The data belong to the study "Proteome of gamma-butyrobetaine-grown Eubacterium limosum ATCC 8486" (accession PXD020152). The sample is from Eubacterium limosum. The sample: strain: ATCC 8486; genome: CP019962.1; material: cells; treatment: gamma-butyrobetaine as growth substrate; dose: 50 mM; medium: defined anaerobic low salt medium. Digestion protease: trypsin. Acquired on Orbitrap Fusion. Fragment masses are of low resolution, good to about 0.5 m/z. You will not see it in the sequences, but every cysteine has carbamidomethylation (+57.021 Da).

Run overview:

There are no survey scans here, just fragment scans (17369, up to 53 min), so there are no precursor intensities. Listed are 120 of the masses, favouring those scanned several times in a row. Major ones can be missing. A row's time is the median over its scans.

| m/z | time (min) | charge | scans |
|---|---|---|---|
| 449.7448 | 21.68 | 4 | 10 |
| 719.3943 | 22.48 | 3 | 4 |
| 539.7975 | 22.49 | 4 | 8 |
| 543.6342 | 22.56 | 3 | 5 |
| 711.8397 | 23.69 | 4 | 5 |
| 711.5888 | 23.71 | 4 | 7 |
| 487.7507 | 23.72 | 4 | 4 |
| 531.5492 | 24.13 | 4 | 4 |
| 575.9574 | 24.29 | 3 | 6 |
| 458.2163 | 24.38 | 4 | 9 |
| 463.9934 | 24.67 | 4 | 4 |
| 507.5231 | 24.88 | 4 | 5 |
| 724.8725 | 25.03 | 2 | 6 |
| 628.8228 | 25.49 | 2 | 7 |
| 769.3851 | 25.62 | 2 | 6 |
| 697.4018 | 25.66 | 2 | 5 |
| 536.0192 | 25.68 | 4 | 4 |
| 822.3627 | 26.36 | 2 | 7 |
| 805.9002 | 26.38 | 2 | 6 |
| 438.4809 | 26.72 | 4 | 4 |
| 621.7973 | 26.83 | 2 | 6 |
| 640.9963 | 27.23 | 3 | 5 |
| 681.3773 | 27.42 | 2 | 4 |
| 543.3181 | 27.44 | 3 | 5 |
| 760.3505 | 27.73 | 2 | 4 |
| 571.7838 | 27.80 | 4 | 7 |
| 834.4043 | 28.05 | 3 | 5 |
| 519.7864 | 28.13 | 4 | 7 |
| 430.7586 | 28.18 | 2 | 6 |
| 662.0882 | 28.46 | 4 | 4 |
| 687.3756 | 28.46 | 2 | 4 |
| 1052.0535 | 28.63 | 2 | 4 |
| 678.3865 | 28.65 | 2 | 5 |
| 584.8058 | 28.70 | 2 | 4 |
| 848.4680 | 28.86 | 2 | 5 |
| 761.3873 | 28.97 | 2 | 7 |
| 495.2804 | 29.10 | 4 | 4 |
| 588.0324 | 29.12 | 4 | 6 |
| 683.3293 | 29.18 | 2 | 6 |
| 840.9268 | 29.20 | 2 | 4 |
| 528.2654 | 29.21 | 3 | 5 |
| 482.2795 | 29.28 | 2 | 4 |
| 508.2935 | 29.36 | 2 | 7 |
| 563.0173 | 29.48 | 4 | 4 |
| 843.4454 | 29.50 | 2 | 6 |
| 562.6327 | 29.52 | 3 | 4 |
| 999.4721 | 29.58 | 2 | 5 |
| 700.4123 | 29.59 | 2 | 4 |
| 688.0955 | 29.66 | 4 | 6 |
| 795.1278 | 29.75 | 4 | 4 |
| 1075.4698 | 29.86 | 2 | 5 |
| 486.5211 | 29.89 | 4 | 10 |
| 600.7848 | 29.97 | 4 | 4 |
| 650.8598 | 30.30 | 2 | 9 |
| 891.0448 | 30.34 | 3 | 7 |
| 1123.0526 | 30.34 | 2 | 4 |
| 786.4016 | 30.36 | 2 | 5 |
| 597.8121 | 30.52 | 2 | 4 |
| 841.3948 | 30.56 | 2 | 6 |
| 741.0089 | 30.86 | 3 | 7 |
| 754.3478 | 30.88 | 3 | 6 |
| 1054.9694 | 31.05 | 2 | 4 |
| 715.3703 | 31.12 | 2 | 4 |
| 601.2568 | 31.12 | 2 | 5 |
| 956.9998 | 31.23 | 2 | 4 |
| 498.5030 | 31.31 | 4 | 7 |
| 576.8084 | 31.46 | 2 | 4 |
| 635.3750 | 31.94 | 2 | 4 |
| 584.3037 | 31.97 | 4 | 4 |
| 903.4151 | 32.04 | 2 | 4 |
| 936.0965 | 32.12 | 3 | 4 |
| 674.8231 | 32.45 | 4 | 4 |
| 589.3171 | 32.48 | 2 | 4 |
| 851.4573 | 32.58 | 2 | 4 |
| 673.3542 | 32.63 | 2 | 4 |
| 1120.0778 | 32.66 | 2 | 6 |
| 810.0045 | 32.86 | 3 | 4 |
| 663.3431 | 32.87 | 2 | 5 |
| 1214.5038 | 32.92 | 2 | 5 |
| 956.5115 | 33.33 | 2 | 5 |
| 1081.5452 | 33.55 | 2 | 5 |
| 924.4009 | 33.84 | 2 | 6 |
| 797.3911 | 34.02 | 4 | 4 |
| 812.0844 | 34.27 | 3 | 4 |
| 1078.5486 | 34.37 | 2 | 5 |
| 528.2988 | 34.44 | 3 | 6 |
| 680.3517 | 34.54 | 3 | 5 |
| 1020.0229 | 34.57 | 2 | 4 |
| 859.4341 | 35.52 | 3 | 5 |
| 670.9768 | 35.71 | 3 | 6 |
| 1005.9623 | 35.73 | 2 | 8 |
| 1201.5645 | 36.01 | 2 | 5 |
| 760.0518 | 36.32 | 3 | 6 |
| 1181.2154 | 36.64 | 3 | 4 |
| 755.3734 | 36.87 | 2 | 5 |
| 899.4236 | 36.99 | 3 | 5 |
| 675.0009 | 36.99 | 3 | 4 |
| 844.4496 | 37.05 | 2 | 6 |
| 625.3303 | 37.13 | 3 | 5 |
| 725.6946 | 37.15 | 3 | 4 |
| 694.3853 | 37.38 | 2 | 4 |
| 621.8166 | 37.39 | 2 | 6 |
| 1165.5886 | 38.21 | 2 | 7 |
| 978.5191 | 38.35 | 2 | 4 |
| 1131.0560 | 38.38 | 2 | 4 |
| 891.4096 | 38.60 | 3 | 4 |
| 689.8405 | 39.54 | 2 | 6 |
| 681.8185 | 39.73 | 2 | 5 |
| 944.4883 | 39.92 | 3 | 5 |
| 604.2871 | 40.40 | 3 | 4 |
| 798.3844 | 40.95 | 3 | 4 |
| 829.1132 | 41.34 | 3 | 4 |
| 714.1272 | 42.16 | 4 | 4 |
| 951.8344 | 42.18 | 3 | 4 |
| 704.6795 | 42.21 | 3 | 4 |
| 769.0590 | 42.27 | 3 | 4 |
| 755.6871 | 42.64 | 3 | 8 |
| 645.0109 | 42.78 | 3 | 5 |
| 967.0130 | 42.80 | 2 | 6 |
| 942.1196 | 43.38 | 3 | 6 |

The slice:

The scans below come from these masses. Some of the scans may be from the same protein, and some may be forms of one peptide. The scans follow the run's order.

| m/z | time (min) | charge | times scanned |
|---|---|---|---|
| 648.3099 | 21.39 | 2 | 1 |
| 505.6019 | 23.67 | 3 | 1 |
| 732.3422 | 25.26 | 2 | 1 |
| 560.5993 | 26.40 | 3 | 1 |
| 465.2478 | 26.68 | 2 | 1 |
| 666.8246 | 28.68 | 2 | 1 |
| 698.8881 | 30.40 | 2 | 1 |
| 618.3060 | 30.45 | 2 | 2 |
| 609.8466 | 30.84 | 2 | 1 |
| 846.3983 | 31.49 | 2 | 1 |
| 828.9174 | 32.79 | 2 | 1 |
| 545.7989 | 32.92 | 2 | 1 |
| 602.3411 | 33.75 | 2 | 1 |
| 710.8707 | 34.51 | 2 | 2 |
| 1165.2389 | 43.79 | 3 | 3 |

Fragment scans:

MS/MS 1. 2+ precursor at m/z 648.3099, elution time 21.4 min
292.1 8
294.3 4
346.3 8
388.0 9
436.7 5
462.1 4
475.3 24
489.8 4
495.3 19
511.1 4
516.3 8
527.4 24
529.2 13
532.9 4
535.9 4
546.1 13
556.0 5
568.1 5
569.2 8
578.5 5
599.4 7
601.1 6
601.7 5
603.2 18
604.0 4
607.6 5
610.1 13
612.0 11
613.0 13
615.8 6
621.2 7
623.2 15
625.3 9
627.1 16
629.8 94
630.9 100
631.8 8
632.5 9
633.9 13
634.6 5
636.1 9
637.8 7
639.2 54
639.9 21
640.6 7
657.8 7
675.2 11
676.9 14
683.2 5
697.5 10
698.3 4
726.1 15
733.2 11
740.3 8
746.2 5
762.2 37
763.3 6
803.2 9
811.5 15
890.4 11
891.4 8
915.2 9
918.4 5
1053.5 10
Identified fragments: 346.3 y3; 388.0 b3-H2O; 475.3 y4; 516.3 b4-H2O; 527.4 y9++; 529.2 y5-NH3; 546.1 y5; 603.2 b5-H2O; 621.2 b5; 639.2 precursor-H2O++; 675.2 y6; 733.2 b6-NH3; 762.2 y7; 763.3 y7 isotope; 803.2 b7-H2O; 890.4 y8; 891.4 y8 isotope; 1053.5 y9
Rank 1: EIYQSEAEAQK
Conf.: high
Source protein: Fe/B12 periplasmic-binding domain-containing protein (B2M23_03255, A0AAC9W272)

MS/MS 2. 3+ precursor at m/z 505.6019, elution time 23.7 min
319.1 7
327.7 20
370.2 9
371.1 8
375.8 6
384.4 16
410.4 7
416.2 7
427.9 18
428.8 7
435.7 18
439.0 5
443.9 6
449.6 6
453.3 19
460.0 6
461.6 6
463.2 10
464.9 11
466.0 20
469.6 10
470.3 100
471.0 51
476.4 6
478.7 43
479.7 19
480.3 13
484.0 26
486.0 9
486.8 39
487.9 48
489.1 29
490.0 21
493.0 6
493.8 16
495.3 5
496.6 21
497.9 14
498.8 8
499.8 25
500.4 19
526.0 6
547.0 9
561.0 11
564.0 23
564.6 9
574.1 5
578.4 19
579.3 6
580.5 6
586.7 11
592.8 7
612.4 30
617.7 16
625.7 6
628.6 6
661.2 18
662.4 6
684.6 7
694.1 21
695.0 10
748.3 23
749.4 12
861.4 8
Identified fragments: 327.7 b5++; 384.4 b6++; 416.2 y3; 427.9 b7++; 495.3 y9++; 499.8 precursor-H2O+++; 564.0 y10++; 612.4 y11++; 661.2 y6; 662.4 y6 isotope; 694.1 y12++; 748.3 y7; 749.4 y7 isotope; 861.4 y8
Rank 1: KYPHQLSGGMLQR
Conf.: high
Source protein: ABC transporter ATP-binding protein (B2M23_19510, A0AAC9QXL5)

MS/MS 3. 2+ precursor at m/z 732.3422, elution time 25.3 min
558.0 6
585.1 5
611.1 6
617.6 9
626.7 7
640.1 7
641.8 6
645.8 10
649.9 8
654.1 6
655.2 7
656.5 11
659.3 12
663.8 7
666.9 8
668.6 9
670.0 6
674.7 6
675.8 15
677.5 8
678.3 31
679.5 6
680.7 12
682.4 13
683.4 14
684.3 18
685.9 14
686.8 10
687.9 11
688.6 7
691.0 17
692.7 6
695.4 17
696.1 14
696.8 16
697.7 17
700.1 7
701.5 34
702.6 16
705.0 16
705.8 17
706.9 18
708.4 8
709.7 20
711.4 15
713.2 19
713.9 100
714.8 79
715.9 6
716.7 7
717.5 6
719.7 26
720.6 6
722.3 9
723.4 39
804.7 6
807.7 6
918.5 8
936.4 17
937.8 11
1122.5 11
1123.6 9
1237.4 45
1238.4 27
Identified fragments: 675.8 y12++; 678.3 y6; 679.5 y6 isotope; 723.4 precursor-H2O++; 936.4 y8; 1122.5 y10; 1123.6 y10 isotope; 1237.4 y11; 1238.4 y11 isotope
Rank 1: LIDGEEESLESDK
Conf.: fairly high
Source protein: DNA repair protein RecN (B2M23_09565, A0AAC9W3C2)

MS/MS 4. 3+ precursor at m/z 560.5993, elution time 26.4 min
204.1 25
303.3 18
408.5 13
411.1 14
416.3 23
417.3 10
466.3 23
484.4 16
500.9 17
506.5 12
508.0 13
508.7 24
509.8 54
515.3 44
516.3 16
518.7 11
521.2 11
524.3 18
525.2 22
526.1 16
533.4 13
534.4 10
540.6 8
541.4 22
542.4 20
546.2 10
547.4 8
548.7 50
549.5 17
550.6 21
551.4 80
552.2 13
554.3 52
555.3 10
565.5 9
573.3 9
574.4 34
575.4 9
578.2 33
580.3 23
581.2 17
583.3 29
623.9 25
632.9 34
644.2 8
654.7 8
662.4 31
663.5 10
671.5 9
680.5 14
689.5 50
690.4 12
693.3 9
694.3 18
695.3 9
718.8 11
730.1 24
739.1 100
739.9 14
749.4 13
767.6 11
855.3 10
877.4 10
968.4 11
Identified fragments: 204.1 y2; 303.3 y3; 416.3 y4; 466.3 b8++; 509.8 b9++; 515.3 b4 or y5; 518.7 y10++; 574.4 b10-H2O++ or y11-H2O++; 583.3 y11++ or b10++; 623.9 b11-H2O++; 632.9 b11++; 644.2 b5; 662.4 y6; 663.5 y6 isotope; 689.5 b12++; 739.1 b13++; 749.4 y7; 767.6 b14++
Rank 1: RQDDEGDDSFVIVGK
Conf.: high
Source protein: 23S rRNA (Guanosine(2251)-2'-O)-methyltransferase RlmB (rlmB, A0ABT5USK0)

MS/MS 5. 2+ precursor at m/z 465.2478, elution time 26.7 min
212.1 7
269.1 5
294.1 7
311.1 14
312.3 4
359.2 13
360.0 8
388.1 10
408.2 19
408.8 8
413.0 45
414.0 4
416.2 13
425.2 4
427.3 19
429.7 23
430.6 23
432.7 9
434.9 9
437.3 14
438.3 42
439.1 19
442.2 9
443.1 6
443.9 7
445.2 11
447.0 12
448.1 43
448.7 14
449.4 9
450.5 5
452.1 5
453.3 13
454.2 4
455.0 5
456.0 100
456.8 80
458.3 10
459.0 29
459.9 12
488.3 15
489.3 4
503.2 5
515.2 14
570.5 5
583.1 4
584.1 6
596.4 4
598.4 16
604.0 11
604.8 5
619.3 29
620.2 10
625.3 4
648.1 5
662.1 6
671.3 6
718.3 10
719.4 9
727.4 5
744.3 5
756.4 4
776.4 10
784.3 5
Identified fragments: 212.1 b2; 294.1 b3-NH3; 311.1 b3; 359.2 y3; 408.2 y7++; 425.2 b4-NH3; 442.2 b4; 456.0 precursor-H2O++; 488.3 y4; 489.3 y4 isotope; 619.3 y5; 620.2 y5 isotope; 625.3 b6-NH3; 718.3 y6; 727.4 a7
Rank 1: NPVMEALR
Conf.: high
Source protein: 23S rRNA (Guanosine(2251)-2'-O)-methyltransferase RlmB (rlmB, A0ABT5USK0)

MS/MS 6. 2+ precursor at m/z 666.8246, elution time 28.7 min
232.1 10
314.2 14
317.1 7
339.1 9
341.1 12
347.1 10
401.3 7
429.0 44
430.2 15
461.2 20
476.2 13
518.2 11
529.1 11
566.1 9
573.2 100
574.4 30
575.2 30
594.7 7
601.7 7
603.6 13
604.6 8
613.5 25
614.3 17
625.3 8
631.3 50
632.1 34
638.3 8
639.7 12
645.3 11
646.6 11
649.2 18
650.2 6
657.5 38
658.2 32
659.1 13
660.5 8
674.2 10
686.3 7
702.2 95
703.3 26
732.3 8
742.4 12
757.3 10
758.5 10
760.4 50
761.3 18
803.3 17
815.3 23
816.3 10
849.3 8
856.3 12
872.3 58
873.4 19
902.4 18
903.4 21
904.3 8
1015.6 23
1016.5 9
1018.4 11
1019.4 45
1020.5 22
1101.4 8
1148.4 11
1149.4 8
Identified fragments: 232.1 y2; 314.2 b3; 347.1 y3; 461.2 b4; 476.2 y4; 518.2 b5; 573.2 y5; 574.4 y5 isotope; 631.3 b6; 657.5 precursor-H2O++; 702.2 y6; 703.3 y6 isotope; 732.3 a7; 742.4 b7-H2O; 760.4 b7; 761.3 b7 isotope; 815.3 y7; 816.3 y7 isotope; 872.3 y8; 873.4 y8 isotope; 1019.4 y9; 1020.5 y9 isotope; 1101.4 b10; 1148.4 y10; 1149.4 y10 isotope
Rank 1: LAEFGIEPEDGR
Conf.: high
Source protein: DNA repair protein RecN (B2M23_09565, A0AAC9W3C2)

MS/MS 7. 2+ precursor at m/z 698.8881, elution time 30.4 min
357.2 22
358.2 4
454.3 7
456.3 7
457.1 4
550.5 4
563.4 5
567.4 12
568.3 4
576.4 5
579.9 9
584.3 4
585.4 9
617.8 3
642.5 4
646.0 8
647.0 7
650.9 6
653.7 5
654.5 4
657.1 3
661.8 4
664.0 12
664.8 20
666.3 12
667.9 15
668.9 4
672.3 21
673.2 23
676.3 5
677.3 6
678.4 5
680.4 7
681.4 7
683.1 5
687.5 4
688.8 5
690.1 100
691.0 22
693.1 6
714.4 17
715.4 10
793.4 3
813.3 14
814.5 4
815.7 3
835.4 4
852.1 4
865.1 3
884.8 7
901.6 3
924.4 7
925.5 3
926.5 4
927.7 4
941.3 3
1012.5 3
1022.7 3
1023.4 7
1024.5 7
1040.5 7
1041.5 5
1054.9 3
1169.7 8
Identified fragments: 357.2 y3; 358.2 y3 isotope; 456.3 y4; 567.4 b5-NH3 or y5-H2O; 584.3 b5; 585.4 y5; 666.3 b6-NH3; 690.1 precursor-H2O++; 714.4 y6; 715.4 y6 isotope; 813.3 y7; 814.5 y7 isotope; 924.4 b8-NH3; 925.5 b8-NH3 isotope; 926.5 y8; 941.3 b8; 1023.4 b9-NH3; 1040.5 b9; 1041.5 b9 isotope; 1169.7 y10
Rank 1: QVDQLVEEVPLK
Conf.: high
Source protein: Stage V sporulation protein E (B2M23_19285, A0AAC9QWW0)

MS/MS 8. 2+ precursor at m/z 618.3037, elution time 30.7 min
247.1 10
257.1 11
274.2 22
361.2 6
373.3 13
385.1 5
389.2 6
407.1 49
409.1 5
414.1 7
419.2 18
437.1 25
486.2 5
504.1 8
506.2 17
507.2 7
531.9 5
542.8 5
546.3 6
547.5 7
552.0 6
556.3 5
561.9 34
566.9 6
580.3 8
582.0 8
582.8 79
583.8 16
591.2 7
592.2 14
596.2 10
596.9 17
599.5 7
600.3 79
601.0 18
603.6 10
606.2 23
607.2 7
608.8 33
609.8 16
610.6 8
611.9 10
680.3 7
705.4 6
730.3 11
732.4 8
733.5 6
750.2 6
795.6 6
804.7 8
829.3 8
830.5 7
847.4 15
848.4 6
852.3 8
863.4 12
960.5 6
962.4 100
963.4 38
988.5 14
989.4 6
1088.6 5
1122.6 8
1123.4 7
Identified fragments: 274.2 b2; 361.2 a3; 407.1 y3; 486.2 b4-H2O; 504.1 b4; 506.2 y4; 507.2 y4 isotope; 561.9 y9++; 608.8 precursor-H2O++; 730.3 b6; 732.4 y6; 829.3 b7; 847.4 y7; 848.4 y7 isotope; 960.5 b8; 962.4 y8; 963.4 y8 isotope; 1122.6 y9; 1123.4 y9 isotope
Rank 1: LCDDLLVMEK
Conf.: high
Source protein: ABC transporter ATP-binding protein (B2M23_19510, A0AAC9QXL5)

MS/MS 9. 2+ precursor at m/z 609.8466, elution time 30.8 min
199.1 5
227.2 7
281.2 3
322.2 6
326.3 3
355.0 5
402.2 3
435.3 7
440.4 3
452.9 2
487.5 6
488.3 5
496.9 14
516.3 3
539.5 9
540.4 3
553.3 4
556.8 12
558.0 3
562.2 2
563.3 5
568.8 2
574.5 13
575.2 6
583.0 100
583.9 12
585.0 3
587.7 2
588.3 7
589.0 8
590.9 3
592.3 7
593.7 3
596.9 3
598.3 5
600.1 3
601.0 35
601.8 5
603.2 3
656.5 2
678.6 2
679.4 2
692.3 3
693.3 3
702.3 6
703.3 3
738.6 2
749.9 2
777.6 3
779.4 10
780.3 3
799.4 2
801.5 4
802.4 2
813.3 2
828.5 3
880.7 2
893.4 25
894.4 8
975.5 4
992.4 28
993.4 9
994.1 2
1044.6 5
Identified fragments: 199.1 a2; 227.2 b2; 322.2 y2; 326.3 b3; 435.3 y3; 440.4 b4; 496.9 y8++; 553.3 y9++; 563.3 y4; 601.0 precursor-H2O++; 656.5 b6; 692.3 y5; 779.4 y6; 780.3 y6 isotope; 893.4 y7; 894.4 y7 isotope; 975.5 y8-NH3; 992.4 y8; 993.4 y8 isotope; 1044.6 b9
Rank 1: ILVNSEQLFR
Conf.: high
Source protein: DNA repair protein RecN (B2M23_09565, A0AAC9W3C2)

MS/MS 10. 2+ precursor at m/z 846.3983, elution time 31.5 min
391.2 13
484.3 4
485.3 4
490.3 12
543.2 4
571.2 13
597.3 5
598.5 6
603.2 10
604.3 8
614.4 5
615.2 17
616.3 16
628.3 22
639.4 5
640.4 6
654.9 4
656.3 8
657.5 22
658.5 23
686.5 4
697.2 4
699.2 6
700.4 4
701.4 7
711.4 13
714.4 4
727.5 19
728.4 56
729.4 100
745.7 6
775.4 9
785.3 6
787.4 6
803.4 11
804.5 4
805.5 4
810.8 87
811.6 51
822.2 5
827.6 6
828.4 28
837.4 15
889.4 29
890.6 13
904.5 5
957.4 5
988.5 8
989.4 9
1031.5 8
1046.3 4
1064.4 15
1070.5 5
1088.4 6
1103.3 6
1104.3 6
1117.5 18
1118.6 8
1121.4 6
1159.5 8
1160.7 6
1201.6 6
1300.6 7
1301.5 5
Identified fragments: 571.2 y5; 628.3 y6; 775.4 y7; 785.3 b8-H2O; 837.4 precursor-H2O++; 889.4 y8; 890.6 y8 isotope; 988.5 y9; 1064.4 b10; 1117.5 y10; 1118.6 y10 isotope; 1121.4 b11; 1201.6 b12-NH3
Rank 1: SADDSVEVNFGPLGER
Conf.: fairly high
Source protein: DNA repair protein RecN (B2M23_09565, A0AAC9W3C2)

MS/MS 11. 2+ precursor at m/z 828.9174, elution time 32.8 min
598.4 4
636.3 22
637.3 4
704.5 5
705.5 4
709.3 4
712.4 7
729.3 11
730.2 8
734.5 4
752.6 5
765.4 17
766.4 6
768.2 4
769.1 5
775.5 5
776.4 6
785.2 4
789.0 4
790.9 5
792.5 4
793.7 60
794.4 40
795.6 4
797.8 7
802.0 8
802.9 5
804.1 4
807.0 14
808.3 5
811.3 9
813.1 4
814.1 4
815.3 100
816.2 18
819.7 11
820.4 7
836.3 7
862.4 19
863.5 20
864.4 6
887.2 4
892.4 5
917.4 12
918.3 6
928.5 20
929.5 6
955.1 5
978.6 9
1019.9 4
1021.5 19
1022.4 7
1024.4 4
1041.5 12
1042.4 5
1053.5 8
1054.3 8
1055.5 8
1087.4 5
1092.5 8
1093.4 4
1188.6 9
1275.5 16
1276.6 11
Identified fragments: 598.4 b6-H2O; 636.3 y6; 637.3 y6 isotope; 712.4 b7-NH3; 729.3 b7; 765.4 y7; 766.4 y7 isotope; 819.7 precursor-H2O++; 892.4 b8; 928.5 y8; 929.5 y8 isotope; 1021.5 b9; 1022.4 b9 isotope; 1041.5 y9; 1042.4 y9 isotope; 1188.6 y10; 1275.5 y11; 1276.6 y11 isotope
Rank 1: NPAVSFIYEPGSTFK
Conf.: fairly high
Source protein: Stage V sporulation protein E (B2M23_19285, A0AAC9QWW0)

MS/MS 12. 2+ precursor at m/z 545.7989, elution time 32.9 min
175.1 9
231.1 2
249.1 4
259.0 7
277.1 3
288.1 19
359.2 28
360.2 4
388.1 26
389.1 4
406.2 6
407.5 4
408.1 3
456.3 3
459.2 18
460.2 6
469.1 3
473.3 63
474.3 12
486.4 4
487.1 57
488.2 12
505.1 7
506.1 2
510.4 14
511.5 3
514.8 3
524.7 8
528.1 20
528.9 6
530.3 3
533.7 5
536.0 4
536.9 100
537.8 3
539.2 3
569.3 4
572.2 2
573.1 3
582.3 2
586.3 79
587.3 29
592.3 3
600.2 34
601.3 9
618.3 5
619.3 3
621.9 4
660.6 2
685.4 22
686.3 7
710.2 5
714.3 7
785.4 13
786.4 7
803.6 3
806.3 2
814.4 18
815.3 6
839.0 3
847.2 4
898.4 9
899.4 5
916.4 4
Identified fragments: 175.1 y1; 249.1 a2; 259.0 b2-H2O; 277.1 b2; 288.1 y2; 359.2 y3; 360.2 y3 isotope; 388.1 b3-H2O; 389.1 b3-H2O isotope; 406.2 b3; 456.3 y4-NH3; 473.3 y4; 474.3 y4 isotope; 487.1 b4-H2O; 488.2 b4-H2O isotope; 536.9 precursor-H2O++; 569.3 y5-NH3; 586.3 y5; 587.3 y5 isotope; 600.2 b5-H2O; 601.3 b5-H2O isotope; 618.3 b5; 685.4 y6; 686.3 y6 isotope; 714.3 b6-H2O; 785.4 b7-H2O; 814.4 y7; 815.3 y7 isotope; 898.4 b8-H2O; 916.4 b8
Rank 1: EFEVLNALR
Conf.: high
Source protein: TIGR00299 family protein (B2M23_11065, A0AAC9QUR3)

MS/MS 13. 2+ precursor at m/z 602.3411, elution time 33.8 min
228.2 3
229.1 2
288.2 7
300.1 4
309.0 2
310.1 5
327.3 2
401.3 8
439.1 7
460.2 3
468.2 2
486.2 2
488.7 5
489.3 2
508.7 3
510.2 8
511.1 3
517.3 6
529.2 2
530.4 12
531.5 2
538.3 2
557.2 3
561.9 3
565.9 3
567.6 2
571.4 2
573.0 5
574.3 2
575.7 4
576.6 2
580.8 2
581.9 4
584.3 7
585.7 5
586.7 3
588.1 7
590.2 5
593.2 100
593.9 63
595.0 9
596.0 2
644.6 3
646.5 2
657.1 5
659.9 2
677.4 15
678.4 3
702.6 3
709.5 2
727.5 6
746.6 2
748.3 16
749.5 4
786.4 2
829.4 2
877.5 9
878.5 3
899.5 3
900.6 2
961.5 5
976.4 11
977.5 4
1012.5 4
Identified fragments: 228.2 b2; 288.2 y2; 310.1 b3-NH3; 401.3 y3; 510.2 b5-NH3; 511.1 b5-NH3 isotope; 530.4 y4; 531.5 y4 isotope; 593.2 precursor-H2O++; 677.4 y5; 678.4 y5 isotope; 748.3 y6; 749.5 y6 isotope; 786.4 b7-NH3; 877.5 y7; 878.5 y7 isotope; 899.5 b8-NH3; 900.6 b8-NH3 isotope; 976.4 y8; 977.5 y8 isotope; 1012.5 b9-NH3
Rank 1: QVVEAFELLR
Conf.: high
Source protein: ABC transporter ATP-binding protein (B2M23_19510, A0AAC9QXL5)

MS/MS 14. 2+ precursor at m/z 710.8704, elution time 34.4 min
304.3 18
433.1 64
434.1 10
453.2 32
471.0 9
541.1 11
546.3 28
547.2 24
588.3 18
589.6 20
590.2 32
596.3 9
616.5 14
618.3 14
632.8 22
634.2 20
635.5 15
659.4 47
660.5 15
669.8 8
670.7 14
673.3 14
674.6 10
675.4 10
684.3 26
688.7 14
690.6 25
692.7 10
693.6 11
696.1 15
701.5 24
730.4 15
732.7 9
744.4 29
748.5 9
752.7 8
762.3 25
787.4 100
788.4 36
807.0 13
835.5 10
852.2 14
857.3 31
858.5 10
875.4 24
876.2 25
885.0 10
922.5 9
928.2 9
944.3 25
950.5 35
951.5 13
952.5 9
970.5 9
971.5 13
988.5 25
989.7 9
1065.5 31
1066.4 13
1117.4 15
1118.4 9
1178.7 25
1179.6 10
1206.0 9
Identified fragments: 304.3 y2; 433.1 y3; 434.1 y3 isotope; 453.2 b4-H2O; 546.3 y4; 590.2 y10++; 634.2 b5; 659.4 y5; 660.5 y5 isotope; 673.3 b6-H2O; 730.4 y6; 744.4 b7-H2O; 762.3 b7; 787.4 y7; 788.4 y7 isotope; 875.4 b8; 950.5 y8; 951.5 y8 isotope; 970.5 b9-H2O; 988.5 b9; 1065.5 y9; 1066.4 y9 isotope; 1117.4 b10; 1118.4 b10 isotope; 1178.7 y10; 1179.6 y10 isotope
Rank 1: EILDYGALLEER
Conf.: high
Source protein: DNA repair protein RecN (B2M23_09565, A0AAC9W3C2)

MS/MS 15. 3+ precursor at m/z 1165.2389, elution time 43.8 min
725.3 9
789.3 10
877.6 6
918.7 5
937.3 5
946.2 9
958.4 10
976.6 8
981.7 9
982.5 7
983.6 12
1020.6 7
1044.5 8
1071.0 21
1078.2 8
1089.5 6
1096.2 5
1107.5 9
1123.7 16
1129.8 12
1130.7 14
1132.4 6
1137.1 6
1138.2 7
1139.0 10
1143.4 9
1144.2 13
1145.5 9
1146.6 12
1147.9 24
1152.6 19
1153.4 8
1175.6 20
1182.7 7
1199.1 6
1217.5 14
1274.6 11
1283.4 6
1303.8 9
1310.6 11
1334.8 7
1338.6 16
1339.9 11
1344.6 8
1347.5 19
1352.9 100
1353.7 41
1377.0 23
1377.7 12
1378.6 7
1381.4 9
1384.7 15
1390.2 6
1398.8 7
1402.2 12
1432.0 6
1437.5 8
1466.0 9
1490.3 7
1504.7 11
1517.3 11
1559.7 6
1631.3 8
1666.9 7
Identified fragments: none made
Rank 1: unassigned

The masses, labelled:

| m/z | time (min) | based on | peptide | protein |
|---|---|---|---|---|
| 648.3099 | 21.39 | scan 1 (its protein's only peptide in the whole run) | EIYQSEAEAQK | Fe/B12 periplasmic-binding domain-containing protein (A0AAC9W272) (rests on one peptide) |
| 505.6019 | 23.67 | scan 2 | KYPHQLSGGMLQR | ABC transporter ATP-binding protein (A0AAC9QXL5) |
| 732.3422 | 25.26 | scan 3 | LIDGEEESLESDK | DNA repair protein RecN (A0AAC9W3C2) |
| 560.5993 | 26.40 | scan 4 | RQDDEGDDSFVIVGK | rlmB |
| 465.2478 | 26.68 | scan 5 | NPVMEALR | rlmB |
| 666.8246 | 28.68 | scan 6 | LAEFGIEPEDGR | DNA repair protein RecN (A0AAC9W3C2) |
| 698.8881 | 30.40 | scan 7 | QVDQLVEEVPLK | Stage V sporulation protein E (A0AAC9QWW0) |
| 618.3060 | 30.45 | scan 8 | LCDDLLVMEK | ABC transporter ATP-binding protein (A0AAC9QXL5) |
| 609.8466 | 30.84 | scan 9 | ILVNSEQLFR | DNA repair protein RecN (A0AAC9W3C2) |
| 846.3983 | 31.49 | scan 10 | SADDSVEVNFGPLGER | DNA repair protein RecN (A0AAC9W3C2) |
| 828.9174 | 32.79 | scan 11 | NPAVSFIYEPGSTFK | Stage V sporulation protein E (A0AAC9QWW0) |
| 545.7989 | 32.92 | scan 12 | EFEVLNALR | TIGR00299 family protein (A0AAC9QUR3) |
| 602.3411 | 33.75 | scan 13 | QVVEAFELLR | ABC transporter ATP-binding protein (A0AAC9QXL5) |
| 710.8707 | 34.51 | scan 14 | EILDYGALLEER | DNA repair protein RecN (A0AAC9W3C2) |
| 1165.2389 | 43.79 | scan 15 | no label | - |

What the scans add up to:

- Scans 2, 8 and 13: 3 peptides of ABC transporter ATP-binding protein (B2M23_19510, A0AAC9QXL5). These scans cover residues 151-163, 193-202 and 222-231 of its 282 residues.
- Scans 3, 6, 9, 10 and 14: 5 peptides of DNA repair protein RecN (B2M23_09565, A0AAC9W3C2). These scans cover residues 80-91, 205-217, 219-228, 327-338 and 515-530 of its 567 residues.
- Scans 4 and 5: 2 peptides of 23S rRNA (Guanosine(2251)-2'-O)-methyltransferase RlmB (rlmB, A0ABT5USK0). These scans cover residues 34-56 of its 283 residues.
- Scans 7 and 11: 2 peptides of Stage V sporulation protein E (B2M23_19285, A0AAC9QWW0). These scans cover residues 49-60 and 384-398 of its 798 residues.